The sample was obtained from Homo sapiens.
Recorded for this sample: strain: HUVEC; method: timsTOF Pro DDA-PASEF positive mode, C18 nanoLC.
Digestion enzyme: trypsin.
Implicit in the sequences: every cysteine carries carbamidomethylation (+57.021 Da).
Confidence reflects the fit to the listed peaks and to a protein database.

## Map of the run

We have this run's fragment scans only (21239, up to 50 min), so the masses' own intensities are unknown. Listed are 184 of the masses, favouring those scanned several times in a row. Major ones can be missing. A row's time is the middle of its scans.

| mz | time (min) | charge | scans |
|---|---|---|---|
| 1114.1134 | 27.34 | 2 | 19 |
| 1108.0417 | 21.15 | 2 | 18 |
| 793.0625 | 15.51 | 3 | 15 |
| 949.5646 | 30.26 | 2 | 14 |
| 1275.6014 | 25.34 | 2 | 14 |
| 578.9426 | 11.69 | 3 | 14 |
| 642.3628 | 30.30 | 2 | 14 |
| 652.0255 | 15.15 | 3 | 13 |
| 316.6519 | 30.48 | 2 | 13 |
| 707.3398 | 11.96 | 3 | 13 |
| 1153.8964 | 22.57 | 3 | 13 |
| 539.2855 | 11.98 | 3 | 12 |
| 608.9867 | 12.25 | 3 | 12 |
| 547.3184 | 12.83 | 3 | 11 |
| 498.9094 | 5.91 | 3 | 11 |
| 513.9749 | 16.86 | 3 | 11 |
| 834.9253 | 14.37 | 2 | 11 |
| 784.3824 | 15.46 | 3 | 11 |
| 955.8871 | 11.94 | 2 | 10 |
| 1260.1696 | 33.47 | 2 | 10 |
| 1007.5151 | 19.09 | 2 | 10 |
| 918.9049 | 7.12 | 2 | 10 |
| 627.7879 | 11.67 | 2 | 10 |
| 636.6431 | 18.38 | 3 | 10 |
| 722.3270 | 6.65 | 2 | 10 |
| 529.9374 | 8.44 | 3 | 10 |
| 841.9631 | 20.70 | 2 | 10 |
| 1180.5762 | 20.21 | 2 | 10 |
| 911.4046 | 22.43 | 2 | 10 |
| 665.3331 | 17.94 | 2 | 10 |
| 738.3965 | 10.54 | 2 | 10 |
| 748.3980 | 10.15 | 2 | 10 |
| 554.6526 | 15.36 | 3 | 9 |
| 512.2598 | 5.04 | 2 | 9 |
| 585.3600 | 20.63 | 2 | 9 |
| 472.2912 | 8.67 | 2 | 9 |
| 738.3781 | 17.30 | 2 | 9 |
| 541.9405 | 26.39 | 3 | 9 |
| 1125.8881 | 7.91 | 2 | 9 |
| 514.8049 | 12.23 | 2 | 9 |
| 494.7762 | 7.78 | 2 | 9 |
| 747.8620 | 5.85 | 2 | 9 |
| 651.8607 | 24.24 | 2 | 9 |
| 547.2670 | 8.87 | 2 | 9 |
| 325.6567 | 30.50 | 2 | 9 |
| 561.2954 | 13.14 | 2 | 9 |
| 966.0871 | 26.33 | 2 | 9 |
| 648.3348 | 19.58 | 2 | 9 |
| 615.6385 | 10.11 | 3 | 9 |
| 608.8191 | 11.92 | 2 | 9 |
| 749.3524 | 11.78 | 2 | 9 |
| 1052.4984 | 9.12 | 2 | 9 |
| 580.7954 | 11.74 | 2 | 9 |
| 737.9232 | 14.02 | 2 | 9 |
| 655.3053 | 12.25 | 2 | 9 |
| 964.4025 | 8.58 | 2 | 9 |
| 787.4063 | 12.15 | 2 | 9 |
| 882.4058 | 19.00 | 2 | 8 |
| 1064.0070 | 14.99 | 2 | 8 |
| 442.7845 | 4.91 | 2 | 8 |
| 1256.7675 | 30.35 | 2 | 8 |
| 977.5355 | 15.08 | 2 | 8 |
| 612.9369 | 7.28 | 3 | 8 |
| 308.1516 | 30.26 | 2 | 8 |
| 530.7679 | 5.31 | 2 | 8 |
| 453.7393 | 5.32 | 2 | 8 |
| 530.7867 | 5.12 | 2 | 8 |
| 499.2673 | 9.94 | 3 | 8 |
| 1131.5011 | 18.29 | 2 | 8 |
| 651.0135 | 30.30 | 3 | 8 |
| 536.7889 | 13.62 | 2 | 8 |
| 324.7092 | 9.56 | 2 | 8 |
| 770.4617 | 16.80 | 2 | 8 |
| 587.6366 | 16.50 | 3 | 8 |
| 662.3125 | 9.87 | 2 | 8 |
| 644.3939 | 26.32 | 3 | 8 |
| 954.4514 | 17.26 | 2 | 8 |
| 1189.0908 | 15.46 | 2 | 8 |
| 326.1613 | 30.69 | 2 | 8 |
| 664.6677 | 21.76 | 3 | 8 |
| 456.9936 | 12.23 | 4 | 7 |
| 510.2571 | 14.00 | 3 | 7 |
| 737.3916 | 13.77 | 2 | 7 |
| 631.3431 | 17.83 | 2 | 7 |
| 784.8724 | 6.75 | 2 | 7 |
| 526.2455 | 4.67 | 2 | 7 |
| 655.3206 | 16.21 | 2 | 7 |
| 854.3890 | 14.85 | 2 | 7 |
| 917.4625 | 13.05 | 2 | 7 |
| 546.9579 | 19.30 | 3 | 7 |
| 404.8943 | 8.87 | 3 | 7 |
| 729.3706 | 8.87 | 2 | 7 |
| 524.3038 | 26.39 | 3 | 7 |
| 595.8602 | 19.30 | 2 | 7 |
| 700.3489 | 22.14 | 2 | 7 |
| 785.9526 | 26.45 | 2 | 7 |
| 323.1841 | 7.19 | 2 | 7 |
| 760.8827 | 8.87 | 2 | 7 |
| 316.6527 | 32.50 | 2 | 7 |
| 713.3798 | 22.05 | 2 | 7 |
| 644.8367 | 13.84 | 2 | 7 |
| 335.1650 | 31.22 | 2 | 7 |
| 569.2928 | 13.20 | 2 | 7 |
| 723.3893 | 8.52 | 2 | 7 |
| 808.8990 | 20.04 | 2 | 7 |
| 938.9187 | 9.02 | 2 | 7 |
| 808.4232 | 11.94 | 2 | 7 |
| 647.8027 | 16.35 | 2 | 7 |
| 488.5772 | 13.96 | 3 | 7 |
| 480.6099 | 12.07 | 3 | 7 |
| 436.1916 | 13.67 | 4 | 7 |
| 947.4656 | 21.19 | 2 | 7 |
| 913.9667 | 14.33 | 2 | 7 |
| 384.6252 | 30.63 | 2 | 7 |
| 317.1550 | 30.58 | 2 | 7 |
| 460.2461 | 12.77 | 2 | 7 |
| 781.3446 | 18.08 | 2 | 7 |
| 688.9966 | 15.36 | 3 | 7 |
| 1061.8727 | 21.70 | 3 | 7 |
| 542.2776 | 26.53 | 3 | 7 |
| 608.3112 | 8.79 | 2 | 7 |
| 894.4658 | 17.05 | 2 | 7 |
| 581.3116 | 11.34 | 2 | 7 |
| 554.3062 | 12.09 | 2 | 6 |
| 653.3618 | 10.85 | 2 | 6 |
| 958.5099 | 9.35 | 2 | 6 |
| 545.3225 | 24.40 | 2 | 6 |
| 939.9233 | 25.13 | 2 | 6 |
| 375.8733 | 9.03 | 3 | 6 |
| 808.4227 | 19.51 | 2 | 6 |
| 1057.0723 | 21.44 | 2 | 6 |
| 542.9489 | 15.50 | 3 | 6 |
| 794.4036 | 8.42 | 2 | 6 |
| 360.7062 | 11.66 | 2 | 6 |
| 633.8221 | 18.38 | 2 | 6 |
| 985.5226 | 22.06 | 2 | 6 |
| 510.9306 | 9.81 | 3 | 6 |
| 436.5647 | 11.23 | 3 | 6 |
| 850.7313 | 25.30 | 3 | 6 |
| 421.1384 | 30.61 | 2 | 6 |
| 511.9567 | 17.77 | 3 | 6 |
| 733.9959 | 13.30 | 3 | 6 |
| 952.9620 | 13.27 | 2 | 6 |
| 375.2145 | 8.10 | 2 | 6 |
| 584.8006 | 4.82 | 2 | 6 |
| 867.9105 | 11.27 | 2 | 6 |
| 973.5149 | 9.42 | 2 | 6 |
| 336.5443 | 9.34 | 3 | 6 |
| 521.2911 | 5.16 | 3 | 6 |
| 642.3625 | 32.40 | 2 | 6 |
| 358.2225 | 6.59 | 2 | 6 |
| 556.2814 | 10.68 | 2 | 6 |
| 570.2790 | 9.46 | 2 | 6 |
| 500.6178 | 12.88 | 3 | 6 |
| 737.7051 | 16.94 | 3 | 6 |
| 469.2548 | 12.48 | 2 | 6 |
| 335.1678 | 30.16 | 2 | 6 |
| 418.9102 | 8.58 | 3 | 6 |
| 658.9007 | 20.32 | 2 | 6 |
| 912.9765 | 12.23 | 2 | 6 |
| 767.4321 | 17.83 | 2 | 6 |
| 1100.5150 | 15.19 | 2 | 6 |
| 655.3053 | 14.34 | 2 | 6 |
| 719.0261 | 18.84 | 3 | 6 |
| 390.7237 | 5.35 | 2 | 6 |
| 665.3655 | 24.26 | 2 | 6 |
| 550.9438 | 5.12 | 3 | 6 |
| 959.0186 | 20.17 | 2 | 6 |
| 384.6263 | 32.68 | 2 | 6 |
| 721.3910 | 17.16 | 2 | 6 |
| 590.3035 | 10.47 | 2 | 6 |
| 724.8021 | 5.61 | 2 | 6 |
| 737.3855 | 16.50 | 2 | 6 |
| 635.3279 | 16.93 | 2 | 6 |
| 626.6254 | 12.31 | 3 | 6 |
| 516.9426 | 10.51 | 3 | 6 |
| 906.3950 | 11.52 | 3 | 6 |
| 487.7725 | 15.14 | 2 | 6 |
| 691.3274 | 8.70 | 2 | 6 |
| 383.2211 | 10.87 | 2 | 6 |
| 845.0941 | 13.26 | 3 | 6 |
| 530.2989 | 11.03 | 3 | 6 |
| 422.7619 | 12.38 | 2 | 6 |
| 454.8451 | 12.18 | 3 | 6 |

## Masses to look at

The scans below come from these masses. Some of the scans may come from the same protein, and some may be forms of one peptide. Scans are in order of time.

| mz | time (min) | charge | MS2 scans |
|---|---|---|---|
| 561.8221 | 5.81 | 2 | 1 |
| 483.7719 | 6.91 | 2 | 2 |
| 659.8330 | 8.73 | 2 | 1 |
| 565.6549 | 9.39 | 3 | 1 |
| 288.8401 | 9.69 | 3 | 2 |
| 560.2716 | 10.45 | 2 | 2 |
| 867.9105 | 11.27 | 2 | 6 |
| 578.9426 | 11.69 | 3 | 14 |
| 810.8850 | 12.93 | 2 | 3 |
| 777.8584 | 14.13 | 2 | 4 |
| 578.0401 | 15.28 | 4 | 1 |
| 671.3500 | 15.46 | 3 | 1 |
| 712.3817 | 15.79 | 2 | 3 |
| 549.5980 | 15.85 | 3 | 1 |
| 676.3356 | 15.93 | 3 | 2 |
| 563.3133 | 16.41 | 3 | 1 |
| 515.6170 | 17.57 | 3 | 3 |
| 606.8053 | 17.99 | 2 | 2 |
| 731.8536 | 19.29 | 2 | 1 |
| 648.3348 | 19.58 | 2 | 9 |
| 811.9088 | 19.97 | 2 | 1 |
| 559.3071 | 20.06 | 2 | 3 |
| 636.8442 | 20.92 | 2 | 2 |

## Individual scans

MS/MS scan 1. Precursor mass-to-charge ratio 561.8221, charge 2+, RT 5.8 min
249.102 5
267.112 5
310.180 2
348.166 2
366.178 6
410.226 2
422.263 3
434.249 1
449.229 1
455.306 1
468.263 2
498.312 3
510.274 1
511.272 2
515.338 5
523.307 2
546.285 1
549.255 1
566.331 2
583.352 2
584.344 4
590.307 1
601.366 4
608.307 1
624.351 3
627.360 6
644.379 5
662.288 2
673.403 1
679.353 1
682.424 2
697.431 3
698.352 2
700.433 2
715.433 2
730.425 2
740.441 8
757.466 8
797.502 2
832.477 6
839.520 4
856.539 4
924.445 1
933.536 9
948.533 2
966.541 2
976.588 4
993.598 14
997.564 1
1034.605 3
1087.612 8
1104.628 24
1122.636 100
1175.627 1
Annotated peaks: 515.338 [y4], 644.379 [y5 +E], 757.466 [y6 +I], 856.539 [y7 +V], 993.598 [y8 +H], 267.112 [b2 +EH], 366.178 [b3 +V], 608.307 [b5 +IE], 679.353 [b6 +A], 948.533 [b8 +LR], 498.312 [y4-NH3], 627.360 [y5-NH3], 740.441 [y6-NH3], 839.520 [y7-NH3], 976.588 [y8-NH3], 249.102 [b2-H2O], 348.166 [b3-H2O], 1122.636 [prec]
Peptide candidates:
1. EHVIEALRR (near certain, 99%)

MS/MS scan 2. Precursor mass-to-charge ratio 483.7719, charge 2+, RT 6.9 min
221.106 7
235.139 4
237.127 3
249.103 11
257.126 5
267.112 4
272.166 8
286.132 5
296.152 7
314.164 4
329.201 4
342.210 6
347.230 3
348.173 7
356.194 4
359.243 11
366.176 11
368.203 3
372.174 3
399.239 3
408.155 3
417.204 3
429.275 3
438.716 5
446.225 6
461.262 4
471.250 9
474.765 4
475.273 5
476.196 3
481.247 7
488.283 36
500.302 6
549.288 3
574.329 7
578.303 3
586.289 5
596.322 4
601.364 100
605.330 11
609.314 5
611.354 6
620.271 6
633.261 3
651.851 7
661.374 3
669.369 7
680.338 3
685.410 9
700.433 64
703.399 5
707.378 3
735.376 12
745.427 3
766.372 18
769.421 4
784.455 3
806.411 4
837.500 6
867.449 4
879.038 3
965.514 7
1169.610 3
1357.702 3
Against scan 1, the neutral mass is about 156.10 Da lighter. Shared peaks include that scan's b2 and b3. Moved by the same mass: that scan's y4 to 359.243 (y3 here), y5 to 488.283 (y4 here), y6 to 601.364 (y5 here), y7 to 700.433 (y6 here), y8 to 837.500 (y7 here).
Annotated peaks: 359.243 [y3 +ALR], 488.283 [y4 +E], 601.364 [y5 +I], 700.433 [y6 +V], 837.500 [y7 +H], 267.112 [b2 +EH], 366.176 [b3 +V], 342.210 [y3-NH3], 471.250 [y4-NH3], 249.103 [b2-H2O], 348.173 [b3-H2O], 474.765 [prec-H2O++]
Peptide candidates:
1. EHVIEALR (near certain, 99%)

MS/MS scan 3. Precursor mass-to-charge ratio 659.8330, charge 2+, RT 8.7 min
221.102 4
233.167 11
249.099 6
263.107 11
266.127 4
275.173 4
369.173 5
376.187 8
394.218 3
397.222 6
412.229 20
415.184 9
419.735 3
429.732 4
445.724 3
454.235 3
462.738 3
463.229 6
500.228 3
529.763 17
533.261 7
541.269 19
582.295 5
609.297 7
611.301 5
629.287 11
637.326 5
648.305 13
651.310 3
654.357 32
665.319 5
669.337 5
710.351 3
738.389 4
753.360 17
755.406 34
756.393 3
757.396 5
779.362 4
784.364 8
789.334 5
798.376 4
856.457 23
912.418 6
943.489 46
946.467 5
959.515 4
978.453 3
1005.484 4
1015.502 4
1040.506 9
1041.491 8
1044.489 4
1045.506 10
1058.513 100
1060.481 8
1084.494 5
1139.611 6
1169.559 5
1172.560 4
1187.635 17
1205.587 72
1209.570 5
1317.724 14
Annotated peaks: 275.173 [y2 +QK], 412.229 [y3 +H], 541.269 [y4 +E], 654.357 [y5 +L], 755.406 [y6 +T], 856.457 [y7 +T], 943.489 [y8 +S], 1058.513 [y9 +D], 529.763 [y9++], 1205.587 [y10 +F], 376.187 [b3 +LFD], 665.319 [b6 +STT], 1044.489 [b9 +LEH], 1172.560 [b10 +Q], 394.218 [y3-H2O], 637.326 [y5-NH3], 738.389 [y6-NH3], 1040.506 [y9-H2O], 1041.491 [y9-NH3], 233.167 [a2], 651.310 [prec-NH3++], 266.127 [int HQ]
Peptide candidates:
1. LFDSTTLEHQK (near certain, 99%)

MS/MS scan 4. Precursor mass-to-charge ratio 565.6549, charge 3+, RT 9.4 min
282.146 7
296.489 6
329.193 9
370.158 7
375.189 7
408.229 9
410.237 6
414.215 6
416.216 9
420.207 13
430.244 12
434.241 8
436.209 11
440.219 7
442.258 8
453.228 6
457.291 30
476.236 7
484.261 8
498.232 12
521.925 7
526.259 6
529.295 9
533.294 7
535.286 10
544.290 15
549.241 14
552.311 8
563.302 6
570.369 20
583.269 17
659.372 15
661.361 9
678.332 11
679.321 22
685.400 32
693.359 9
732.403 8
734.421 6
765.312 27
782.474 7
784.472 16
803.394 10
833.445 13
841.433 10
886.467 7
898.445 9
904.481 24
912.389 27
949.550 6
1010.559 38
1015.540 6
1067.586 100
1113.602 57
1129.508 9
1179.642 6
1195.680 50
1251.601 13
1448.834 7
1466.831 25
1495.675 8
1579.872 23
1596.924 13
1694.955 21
Annotated peaks: 329.193 [y3 +GPR], 457.291 [y4 +K], 570.369 [y5 +L], 784.472 [y7 +VD], 1067.586 [y10 +GPE], 1195.680 [y11 +K], 1466.831 [y14 +GTL], 685.400 [b7], 1010.559 [b10 +PEV], 563.302 [b11++ +D], 1448.834 [y14-H2O], 1694.955 [prec]
Peptide candidates:
1. VEGTLKGPEVDLKGPR (near certain, 99%)

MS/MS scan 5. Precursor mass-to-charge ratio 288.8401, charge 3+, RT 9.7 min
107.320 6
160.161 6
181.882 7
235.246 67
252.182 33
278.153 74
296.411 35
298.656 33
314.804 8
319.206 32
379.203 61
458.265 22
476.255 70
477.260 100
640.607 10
Annotated peaks: 278.153 [y2 +MK], 379.203 [y3 +T], 476.255 [y4 +P]
Peptide candidates:
1. IKFPTMK (very likely, 95%)

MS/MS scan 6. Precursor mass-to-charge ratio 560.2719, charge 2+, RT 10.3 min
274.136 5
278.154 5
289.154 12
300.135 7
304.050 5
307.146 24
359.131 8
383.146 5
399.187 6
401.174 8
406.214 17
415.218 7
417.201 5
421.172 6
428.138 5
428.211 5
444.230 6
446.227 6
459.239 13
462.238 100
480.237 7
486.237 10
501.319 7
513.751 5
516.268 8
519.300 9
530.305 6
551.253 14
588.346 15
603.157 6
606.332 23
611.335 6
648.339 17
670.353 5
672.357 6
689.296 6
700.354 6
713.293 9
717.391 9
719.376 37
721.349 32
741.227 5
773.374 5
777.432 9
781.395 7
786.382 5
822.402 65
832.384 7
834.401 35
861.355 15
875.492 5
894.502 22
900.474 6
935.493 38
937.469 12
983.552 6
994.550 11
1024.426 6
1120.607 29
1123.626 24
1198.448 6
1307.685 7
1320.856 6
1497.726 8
Annotated peaks: 278.154 [y2 +MK], 462.238 [y4 +PS], 648.339 [y6 +SV], 719.376 [y7 +A], 834.401 [y8 +D], 444.230 [y4-H2O]
Peptide candidates:
1. GDLDASVPSMK (near certain, 99%)

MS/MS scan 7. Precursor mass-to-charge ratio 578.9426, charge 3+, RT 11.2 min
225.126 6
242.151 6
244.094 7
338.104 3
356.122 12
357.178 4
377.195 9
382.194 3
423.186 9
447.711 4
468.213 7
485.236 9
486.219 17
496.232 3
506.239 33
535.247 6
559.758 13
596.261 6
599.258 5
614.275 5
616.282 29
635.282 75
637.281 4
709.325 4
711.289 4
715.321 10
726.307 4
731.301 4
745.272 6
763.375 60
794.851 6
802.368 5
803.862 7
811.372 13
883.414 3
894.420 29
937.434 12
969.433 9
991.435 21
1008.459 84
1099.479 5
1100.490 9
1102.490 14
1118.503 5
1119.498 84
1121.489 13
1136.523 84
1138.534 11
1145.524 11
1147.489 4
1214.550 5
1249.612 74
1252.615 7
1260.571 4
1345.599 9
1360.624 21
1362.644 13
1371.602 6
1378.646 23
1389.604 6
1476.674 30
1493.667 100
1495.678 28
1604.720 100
Annotated peaks: 377.195 [y3 +MAR], 506.239 [y4 +E], 635.282 [y5 +E], 763.375 [y6 +K], 382.194 [y6++], 894.420 [y7 +M], 447.711 [y7++], 1008.459 [y8 +N], 1136.523 [y9 +Q], 1249.612 [y10 +I], 1378.646 [y11 +E], 1493.667 [y12 +D], 811.372 [y13++ +Q], 242.151 [b2 +LQ], 357.178 [b3 +D], 486.219 [b4 +E], 991.435 [y8-NH3], 1118.503 [y9-H2O], 1119.498 [y9-NH3], 559.758 [y9-H2O++], 1360.624 [y11-H2O], 1476.674 [y12-NH3], 1604.720 [y13-NH3], 802.368 [y13-H2O++], 225.126 [b2-NH3], 468.213 [b4-H2O], 244.094 [int QD], 485.236 [int EIQN]
Peptide candidates:
1. LQDEIQNMKEEMAR (near certain, 99%)

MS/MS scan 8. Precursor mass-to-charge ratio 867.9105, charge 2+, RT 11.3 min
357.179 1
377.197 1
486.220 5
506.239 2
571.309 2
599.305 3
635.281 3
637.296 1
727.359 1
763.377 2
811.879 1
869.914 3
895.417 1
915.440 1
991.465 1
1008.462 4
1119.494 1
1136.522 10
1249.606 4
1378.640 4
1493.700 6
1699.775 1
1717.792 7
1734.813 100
The same neutral mass as scan 7, in a different charge state and at about the same time. Recurring here: that scan's y3, y4, y5, y6, y8, y9, y10 and y11.
Annotated peaks: 377.197 [y3 +MAR], 506.239 [y4 +E], 635.281 [y5 +E], 763.377 [y6 +K], 1008.462 [y8 +NM], 1136.522 [y9 +Q], 1249.606 [y10 +I], 1378.640 [y11 +E], 357.179 [b3 +LQD], 486.220 [b4 +E], 599.305 [b5 +I], 727.359 [b6 +Q], 1119.494 [y9-NH3], 571.309 [a5], 1734.813 [prec]
Peptide candidates:
1. LQDEIQNMKEEMAR (near certain, 99%)

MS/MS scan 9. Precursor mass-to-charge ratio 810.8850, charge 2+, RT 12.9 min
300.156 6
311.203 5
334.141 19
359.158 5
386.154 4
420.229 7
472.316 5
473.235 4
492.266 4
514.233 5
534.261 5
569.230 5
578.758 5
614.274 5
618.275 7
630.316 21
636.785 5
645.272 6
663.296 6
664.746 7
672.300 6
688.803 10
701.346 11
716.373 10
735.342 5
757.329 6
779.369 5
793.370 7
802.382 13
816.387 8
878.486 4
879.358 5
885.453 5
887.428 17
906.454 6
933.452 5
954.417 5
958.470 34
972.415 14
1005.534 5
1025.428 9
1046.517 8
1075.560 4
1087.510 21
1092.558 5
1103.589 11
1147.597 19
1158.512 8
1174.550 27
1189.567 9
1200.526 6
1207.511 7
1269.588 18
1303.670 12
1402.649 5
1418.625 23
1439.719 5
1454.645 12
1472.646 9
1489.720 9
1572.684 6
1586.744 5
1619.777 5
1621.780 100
Annotated peaks: 816.387 [y7], 887.428 [y8 +A], 958.470 [y9 +A], 1087.510 [y10 +E], 1174.550 [y11 +S], 1402.649 [y13 +DL], 334.141 [b3 +FAD], 534.261 [b5 +LS], 663.296 [b6 +E], 1189.567 [b11], 1418.625 [b13 +ND], 300.156 [y3-H2O], 1472.646 [b14-NH3], 802.382 [prec-NH3++], 359.158 [int SEAA]
Peptide candidates:
1. FADLSEAANRNNDAL (near certain, 99%)

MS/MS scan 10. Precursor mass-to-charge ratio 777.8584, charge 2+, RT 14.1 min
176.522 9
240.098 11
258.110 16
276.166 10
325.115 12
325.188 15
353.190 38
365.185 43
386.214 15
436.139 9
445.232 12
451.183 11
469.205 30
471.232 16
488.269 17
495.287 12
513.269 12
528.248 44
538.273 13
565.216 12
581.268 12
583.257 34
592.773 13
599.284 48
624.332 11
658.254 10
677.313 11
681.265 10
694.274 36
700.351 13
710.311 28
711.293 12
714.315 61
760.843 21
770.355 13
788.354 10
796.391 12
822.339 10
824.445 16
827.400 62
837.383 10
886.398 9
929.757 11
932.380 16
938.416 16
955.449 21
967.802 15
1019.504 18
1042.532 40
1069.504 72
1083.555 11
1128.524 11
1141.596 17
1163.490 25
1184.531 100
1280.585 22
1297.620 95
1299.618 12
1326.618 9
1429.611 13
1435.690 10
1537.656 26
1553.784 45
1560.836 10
Annotated peaks: 365.185 [y3 +MSK], 528.248 [y4 +Y], 599.284 [y5 +A], 714.315 [y6 +D], 827.400 [y7 +L], 955.449 [y8 +Q], 1069.504 [y9 +N], 1184.531 [y10 +D], 592.773 [y10++], 1297.620 [y11 +L], 258.110 [b2 +EQ], 581.268 [y5-H2O], 1280.585 [y11-NH3], 240.098 [b2-H2O], 710.311 [b6-H2O], 711.293 [b6-NH3], 938.416 [b8-H2O]
Peptide candidates:
1. EQLDNQLDAYMSK (near certain, 99%)

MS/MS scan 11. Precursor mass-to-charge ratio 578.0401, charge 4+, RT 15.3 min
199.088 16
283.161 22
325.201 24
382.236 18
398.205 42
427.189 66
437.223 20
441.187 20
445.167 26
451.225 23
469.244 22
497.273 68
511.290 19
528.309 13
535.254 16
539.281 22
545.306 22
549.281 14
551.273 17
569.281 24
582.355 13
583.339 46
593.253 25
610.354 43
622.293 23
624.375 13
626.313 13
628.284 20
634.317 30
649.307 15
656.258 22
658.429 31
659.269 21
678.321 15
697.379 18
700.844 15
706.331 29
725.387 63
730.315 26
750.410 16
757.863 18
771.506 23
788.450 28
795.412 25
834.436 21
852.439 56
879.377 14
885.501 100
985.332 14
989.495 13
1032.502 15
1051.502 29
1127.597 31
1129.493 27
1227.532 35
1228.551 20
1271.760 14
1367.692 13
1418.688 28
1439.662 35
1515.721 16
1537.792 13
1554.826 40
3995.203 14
Annotated peaks: 583.339 [y4], 795.412 [y6 +PD], 398.205 [y6++], 852.439 [y7 +G], 989.495 [y8 +H], 757.863 [y13++], 497.273 [b5], 610.354 [b6 +I], 834.436 [y7-H2O], 700.844 [y12-NH3++], 649.307 [int PDWHL]
Peptide candidates:
1. GPKVDINAPDVDVHGPDWHLK (very likely, 90%)

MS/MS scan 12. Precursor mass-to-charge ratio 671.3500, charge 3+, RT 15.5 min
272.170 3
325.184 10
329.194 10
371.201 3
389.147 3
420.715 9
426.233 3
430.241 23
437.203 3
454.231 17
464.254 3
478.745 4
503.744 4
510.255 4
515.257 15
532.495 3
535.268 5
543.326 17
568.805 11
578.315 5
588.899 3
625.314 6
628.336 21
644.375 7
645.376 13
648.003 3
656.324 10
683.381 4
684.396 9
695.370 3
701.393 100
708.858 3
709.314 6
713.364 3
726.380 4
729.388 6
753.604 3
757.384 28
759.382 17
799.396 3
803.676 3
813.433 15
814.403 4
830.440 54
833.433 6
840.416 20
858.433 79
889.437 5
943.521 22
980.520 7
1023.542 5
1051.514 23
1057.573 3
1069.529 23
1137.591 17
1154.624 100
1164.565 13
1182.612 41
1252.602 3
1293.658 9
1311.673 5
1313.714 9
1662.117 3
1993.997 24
Annotated peaks: 272.170 [y2 +PR], 329.194 [y3 +G], 430.241 [y4 +T], 543.326 [y5 +L], 644.375 [y6 +T], 701.393 [y7 +G], 830.440 [y8 +E], 943.521 [y9 +L], 1057.573 [y10 +N], 1154.624 [y11 +P], 515.257 [b5], 628.336 [b6 +I], 757.384 [b7 +E], 858.433 [b8 +T], 1069.529 [b10 +PN], 535.268 [b10++], 1182.612 [b11 +L], 656.324 [b12++ +E], 683.381 [y7-H2O], 1137.591 [y11-NH3], 568.805 [y11-H2O++], 840.416 [b8-H2O], 420.715 [b8-H2O++], 1051.514 [b10-H2O], 1293.658 [b12-H2O], 833.433 [b16-H2O++], 729.388 [a7], 426.233 [int TPNL], 454.231 [int PNLE]
Peptide candidates:
1. GSRVDIETPNLEGTLTGPR (near certain, 99%)

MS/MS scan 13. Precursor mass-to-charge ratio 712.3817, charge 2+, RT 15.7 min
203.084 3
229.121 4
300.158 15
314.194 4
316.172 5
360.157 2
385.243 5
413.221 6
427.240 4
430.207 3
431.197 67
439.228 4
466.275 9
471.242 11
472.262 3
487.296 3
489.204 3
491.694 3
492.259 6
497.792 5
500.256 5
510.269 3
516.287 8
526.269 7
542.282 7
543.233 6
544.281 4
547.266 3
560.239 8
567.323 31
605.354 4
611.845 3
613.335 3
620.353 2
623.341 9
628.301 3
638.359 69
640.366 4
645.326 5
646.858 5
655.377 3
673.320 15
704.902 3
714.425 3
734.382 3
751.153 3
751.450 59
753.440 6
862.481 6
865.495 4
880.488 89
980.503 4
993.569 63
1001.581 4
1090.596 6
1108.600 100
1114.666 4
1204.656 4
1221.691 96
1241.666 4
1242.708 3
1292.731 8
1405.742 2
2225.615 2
Annotated peaks: 466.275 [y3 +YRK], 567.323 [y4 +T], 638.359 [y5 +A], 751.450 [y6 +I], 880.488 [y7 +E], 993.569 [y8 +I], 1108.600 [y9 +D], 1221.691 [y10 +L], 1292.731 [y11 +A], 646.858 [y11++], 203.084 [b2 +MA], 316.172 [b3 +L], 431.197 [b4 +D], 544.281 [b5 +I], 673.320 [b6 +E], 620.353 [y5-H2O], 862.481 [y7-H2O], 1090.596 [y9-H2O], 1204.656 [y10-NH3], 526.269 [b5-H2O], 516.287 [a5], 645.326 [a6], 471.242 [int LDIE], 492.259 [int ATYR]
Peptide candidates:
1. MALDIEIATYRK (near certain, 99%)

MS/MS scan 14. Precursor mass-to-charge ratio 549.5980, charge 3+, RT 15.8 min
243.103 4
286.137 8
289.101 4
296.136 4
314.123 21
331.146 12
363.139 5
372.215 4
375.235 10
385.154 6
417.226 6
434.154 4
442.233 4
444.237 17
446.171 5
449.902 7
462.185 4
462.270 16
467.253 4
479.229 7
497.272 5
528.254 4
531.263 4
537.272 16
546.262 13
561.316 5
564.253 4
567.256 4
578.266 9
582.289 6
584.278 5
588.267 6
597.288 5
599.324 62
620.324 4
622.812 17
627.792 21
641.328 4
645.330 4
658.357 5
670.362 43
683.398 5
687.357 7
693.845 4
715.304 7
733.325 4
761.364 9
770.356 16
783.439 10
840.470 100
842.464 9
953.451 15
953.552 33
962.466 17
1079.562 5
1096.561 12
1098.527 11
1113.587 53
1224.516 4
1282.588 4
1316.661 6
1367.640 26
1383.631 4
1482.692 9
Annotated peaks: 375.235 [y3 +LSR], 462.270 [y4 +S], 599.324 [y5 +H], 670.362 [y6 +A], 783.439 [y7 +L], 840.470 [y8 +G], 953.552 [y9 +L], 1113.587 [y10 +C], 622.812 [y11++ +M], 693.845 [y13++ +AA], 582.289 [y5-NH3], 1096.561 [y10-NH3], 314.123 [b3-H2O], 385.154 [b4-H2O], 1367.640 [b13-H2O], 296.136 [int AHS], 331.146 [int CLG], 434.154 [int AAMC], 462.185 [int MCLG]
Peptide candidates:
1. EMAAMCLGLAHSLSR (near certain, 99%)

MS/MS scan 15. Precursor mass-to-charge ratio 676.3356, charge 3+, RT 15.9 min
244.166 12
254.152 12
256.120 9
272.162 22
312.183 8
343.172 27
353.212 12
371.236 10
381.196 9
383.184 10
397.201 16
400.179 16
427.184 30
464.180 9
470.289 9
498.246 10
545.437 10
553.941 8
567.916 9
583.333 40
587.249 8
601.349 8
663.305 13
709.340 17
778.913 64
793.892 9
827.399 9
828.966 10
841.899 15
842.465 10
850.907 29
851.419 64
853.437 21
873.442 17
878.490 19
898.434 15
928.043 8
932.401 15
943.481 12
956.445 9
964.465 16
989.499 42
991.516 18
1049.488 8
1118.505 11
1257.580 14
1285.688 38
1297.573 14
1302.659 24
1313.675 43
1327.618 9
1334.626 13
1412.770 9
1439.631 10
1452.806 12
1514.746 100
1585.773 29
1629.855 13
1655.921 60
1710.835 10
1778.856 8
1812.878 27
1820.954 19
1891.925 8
Annotated peaks: 583.333 [y4], 989.499 [y8], 1302.659 [y11 +VDV], 709.340 [y12++ +D], 1514.746 [y13 +P], 1585.773 [y14 +A], 1812.878 [y16 +IN], 964.465 [y17++ +D], 841.899 [y15-NH3++], 898.434 [y16-NH3++], 427.184 [int PDVD], 663.305 [int PDVDVH]
Peptide candidates:
1. VDINAPDVDVHGPDWHLK (very likely, 90%)

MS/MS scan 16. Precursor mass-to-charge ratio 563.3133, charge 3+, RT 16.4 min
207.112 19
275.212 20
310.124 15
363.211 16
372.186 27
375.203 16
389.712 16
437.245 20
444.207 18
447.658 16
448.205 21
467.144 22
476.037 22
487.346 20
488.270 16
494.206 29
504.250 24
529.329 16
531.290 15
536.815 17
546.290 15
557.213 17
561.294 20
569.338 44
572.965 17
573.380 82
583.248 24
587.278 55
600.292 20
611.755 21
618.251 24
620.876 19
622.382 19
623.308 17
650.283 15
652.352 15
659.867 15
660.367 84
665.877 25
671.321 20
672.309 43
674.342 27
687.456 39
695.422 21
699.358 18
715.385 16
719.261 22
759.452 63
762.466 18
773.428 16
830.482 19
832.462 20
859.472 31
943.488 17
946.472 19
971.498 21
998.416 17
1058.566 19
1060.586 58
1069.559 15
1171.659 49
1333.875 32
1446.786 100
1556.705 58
Annotated peaks: 275.212 [y2 +KK], 573.380 [y5 +GIQ], 759.452 [y6 +W], 830.482 [y7 +A], 1058.566 [y9 +NN], 1171.659 [y10 +L], 659.867 [y11++ +F], 1446.786 [y12 +Q], 773.428 [y13++ +V], 715.385 [y12-NH3++], 375.203 [int VQF]
Peptide candidates:
1. AAVQFLNNAWGIQKK (near certain, 99%)

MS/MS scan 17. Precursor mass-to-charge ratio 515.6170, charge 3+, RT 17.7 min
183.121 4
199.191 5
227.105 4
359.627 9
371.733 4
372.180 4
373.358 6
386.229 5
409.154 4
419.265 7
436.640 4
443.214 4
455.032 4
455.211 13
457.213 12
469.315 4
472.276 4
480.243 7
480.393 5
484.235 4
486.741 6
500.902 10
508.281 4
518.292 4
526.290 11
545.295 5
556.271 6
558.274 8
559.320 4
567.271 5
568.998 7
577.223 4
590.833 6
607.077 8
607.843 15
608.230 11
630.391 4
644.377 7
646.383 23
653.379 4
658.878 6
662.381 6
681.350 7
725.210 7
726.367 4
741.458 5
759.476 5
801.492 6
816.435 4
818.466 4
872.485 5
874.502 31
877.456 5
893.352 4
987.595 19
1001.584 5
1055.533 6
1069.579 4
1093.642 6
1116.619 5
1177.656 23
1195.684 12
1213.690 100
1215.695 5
Annotated peaks: 419.265 [y4], 646.383 [y6 +NL], 759.476 [y7 +L], 874.502 [y8 +D], 987.595 [y9 +I], 1116.619 [y10 +E], 1213.690 [y11 +P], 741.458 [y7-H2O], 371.733 [y7-NH3++], 1195.684 [y11-H2O], 469.315 [int LNLK]
Peptide candidates:
1. ISMPEIDLNLKGSK (near certain, 99%)

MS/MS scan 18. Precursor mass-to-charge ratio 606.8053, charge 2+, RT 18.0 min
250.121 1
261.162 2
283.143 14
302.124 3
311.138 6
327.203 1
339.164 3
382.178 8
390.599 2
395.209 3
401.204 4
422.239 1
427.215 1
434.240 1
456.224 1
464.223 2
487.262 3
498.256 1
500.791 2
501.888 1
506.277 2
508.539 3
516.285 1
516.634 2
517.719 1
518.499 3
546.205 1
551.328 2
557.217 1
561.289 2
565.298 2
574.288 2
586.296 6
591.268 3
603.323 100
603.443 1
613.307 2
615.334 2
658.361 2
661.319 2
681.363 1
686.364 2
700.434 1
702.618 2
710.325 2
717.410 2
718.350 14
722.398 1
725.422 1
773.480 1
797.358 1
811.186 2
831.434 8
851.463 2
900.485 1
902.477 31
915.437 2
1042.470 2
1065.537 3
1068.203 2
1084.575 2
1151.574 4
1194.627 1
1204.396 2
Annotated peaks: 506.277 [y4], 603.323 [y5 +P], 718.350 [y6 +D], 831.434 [y7 +L], 902.477 [y8 +A], 1065.537 [y9 +Y], 311.138 [b2 +FY], 382.178 [b3 +A], 586.296 [y5-NH3], 283.143 [a2]
Peptide candidates:
1. FYALDPSFPR (near certain, 99%)

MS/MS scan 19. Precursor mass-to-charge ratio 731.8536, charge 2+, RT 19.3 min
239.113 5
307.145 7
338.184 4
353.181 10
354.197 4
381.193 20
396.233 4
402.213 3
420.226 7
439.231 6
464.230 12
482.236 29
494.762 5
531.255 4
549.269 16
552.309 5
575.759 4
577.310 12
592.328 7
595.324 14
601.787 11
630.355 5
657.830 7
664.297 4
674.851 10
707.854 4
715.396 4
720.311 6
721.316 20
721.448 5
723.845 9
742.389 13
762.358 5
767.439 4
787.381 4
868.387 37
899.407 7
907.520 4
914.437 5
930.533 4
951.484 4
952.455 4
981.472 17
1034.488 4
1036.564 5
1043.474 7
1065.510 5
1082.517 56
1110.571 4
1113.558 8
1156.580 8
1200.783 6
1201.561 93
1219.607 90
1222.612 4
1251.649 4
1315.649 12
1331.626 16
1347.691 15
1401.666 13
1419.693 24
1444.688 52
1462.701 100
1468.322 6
Annotated peaks: 420.226 [y3 +CIK], 549.269 [y4 +E], 239.113 [b2 +TH], 914.437 [b8], 1043.474 [b9 +E], 402.213 [y3-H2O], 531.255 [y4-H2O], 1462.701 [prec]
Peptide candidates:
1. THTGEKPYECIK (very likely, 90%)

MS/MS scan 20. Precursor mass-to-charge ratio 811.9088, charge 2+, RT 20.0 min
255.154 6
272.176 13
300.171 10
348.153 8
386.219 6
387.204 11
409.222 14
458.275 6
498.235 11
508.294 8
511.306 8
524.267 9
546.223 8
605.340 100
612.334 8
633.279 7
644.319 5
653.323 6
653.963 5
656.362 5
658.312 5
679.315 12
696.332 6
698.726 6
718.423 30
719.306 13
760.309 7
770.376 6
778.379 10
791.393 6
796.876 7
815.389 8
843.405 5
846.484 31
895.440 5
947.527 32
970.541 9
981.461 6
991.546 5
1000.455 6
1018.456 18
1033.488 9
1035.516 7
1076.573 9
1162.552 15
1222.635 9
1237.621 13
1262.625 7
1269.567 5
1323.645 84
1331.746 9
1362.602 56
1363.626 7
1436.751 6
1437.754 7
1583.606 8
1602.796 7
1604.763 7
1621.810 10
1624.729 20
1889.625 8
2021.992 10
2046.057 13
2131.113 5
Annotated peaks: 409.222 [y3 +SFR], 508.294 [y4 +V], 605.340 [y5 +P], 718.423 [y6 +L], 846.484 [y7 +Q], 947.527 [y8 +T], 1076.573 [y9 +E], 1323.645 [y11 +SC], 300.171 [b2 +WL], 387.204 [b3 +S], 1018.456 [b8], 653.323 [y11-H2O++], 1000.455 [b8-H2O], 272.176 [a2]
Peptide candidates:
1. WLSCETQLPVSFR (near certain, 99%)

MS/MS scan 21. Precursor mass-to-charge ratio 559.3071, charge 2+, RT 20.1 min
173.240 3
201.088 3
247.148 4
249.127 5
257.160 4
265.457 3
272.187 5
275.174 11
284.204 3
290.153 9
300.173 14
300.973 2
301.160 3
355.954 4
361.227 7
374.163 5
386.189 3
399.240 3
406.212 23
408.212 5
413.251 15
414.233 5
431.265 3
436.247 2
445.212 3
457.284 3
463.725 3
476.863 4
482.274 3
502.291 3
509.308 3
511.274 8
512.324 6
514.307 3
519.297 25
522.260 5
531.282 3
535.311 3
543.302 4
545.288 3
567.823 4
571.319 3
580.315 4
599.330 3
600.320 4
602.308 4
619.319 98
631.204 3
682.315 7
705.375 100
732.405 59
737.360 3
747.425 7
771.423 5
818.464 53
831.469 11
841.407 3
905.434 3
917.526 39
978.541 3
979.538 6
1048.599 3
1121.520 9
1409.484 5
Annotated peaks: 275.174 [y3 +GAK], 406.212 [y4 +M], 519.297 [y5 +L], 705.375 [y6 +W], 818.464 [y7 +L], 917.526 [y8 +V], 201.088 [b2 +AE], 599.330 [b5 +VLW], 257.160 [y3-H2O], 399.240 [int VLW], 512.324 [int VLWL]
Peptide candidates:
1. AEVLWLMGAK (near certain, 99%)

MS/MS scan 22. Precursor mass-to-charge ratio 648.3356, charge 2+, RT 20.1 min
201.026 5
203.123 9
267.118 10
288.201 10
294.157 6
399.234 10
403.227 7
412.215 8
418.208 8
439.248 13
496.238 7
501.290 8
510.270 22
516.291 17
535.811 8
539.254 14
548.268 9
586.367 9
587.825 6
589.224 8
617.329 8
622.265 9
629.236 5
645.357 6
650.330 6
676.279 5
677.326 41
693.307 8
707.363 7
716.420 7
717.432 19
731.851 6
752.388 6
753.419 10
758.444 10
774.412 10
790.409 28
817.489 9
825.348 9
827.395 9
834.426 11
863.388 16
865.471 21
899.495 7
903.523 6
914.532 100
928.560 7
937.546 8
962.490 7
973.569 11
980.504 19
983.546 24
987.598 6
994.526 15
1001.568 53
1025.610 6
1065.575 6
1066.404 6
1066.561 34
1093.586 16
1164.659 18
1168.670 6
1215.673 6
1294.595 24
Compared with scan 13, the neutral mass is about 128.09 Da lighter. Shifted by that mass: scan 13's y5 to 510.270 (y4 here), y7 to 752.388 (y6 here), y8 to 865.471 (y7 here), y9 to 980.504 (y8 here), y10 to 1093.586 (y9 here).
Annotated peaks: 510.270 [y4], 752.388 [y6 +EI], 865.471 [y7 +I], 980.504 [y8 +D], 1093.586 [y9 +L], 962.490 [y8-H2O]
Peptide candidates:
1. MALDIEIATYR (very likely, 90%)

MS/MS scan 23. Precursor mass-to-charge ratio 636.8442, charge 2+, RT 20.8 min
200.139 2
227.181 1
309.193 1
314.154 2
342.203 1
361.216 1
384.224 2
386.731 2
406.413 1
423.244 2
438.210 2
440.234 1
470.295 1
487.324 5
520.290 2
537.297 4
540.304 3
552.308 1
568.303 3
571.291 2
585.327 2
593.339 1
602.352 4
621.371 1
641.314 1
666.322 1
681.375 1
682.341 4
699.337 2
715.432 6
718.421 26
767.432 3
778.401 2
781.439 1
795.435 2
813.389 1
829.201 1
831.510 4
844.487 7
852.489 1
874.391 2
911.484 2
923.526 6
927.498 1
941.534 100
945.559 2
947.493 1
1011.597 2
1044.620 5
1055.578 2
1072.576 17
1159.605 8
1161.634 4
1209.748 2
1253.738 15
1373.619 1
Relative to scan 17, this peptide measures about 272.16 Da lighter. Moved by the same mass: scan 17's y7 to 487.324 (y4 here), y8 to 602.352 (y5 here), y9 to 715.432 (y6 here), y11 to 941.534 (y8 here).
Annotated peaks: 487.324 [y4], 602.352 [y5 +D], 715.432 [y6 +I], 844.487 [y7 +E], 941.534 [y8 +P], 1072.576 [y9 +M], 1159.605 [y10 +S], 470.295 [y4-NH3], 585.327 [y5-NH3], 923.526 [y8-H2O], 314.154 [b3-H2O], 342.203 [int IDL], 568.303 [int PEIDL], 682.341 [int PEIDLN]
Peptide candidates:
1. ISMPEIDLNLK (near certain, 99%)
Probably co-isolated: QVVNIPSFIVR (2+, m/z 636.38): 621.371 [y5], 718.421 [y6], 831.510 [y7], 945.559 [y8], 1044.620 [y9]

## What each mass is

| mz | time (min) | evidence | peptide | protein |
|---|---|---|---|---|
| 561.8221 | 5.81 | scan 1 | EHVIEALRR | RPL10 (or a close relative) |
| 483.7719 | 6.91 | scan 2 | EHVIEALR | RPL10 (or a close relative) |
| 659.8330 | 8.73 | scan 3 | LFDSTTLEHQK | EIF3I |
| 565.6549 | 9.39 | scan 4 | VEGTLKGPEVDLKGPR | AHNAK |
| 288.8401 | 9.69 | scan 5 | IKFPTMK | AHNAK |
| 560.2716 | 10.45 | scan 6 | GDLDASVPSMK | AHNAK |
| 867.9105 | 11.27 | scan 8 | LQDEIQNMKEEMAR | VIM |
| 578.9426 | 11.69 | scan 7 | LQDEIQNMKEEMAR | VIM |
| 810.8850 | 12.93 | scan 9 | FADLSEAANRNNDAL | VIM |
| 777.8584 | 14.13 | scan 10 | EQLDNQLDAYMSK | CHTOP |
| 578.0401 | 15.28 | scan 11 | GPKVDINAPDVDVHGPDWHLK | AHNAK |
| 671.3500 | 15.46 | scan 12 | GSRVDIETPNLEGTLTGPR | AHNAK |
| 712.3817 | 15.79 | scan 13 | MALDIEIATYRK | VIM (or a close relative) |
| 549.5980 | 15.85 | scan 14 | EMAAMCLGLAHSLSR | NOP58 |
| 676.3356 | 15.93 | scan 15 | VDINAPDVDVHGPDWHLK | AHNAK |
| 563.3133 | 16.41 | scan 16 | AAVQFLNNAWGIQKK | NOL7 |
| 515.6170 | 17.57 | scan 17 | ISMPEIDLNLKGSK | AHNAK |
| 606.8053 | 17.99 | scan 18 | FYALDPSFPR | NSUN2 |
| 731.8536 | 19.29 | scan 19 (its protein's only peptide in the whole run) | THTGEKPYECIK | ZNF670 (rests on one peptide) |
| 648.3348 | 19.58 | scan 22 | MALDIEIATYR | VIM (or a close relative) |
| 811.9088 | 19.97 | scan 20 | WLSCETQLPVSFR | SNRNP200 |
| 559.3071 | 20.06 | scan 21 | AEVLWLMGAK | PRPF6 |
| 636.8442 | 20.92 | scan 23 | ISMPEIDLNLK | AHNAK |

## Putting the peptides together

- Scans 1 and 2: 2 peptides of Large ribosomal subunit protein uL16 (RPL10, P27635). These scans cover residues 146-154 of its 214 residues. Each could also come from a close relative.
- Scans 4, 5, 6, 11, 12, 15, 17 and 23: 8 peptides of Neuroblast differentiation-associated protein AHNAK (AHNAK, Q09666). These scans cover residues 304-310, 538-556, 3293-3306, 3581-3601, 4874-4889 and 5313-5323 of its 5890 residues.
- Scans 7, 8, 9, 13 and 22: 4 peptides of Vimentin (VIM, P08670). These scans cover residues 295-309, 365-378 and 391-402 of its 466 residues. 2 of the peptides could also come from a close relative.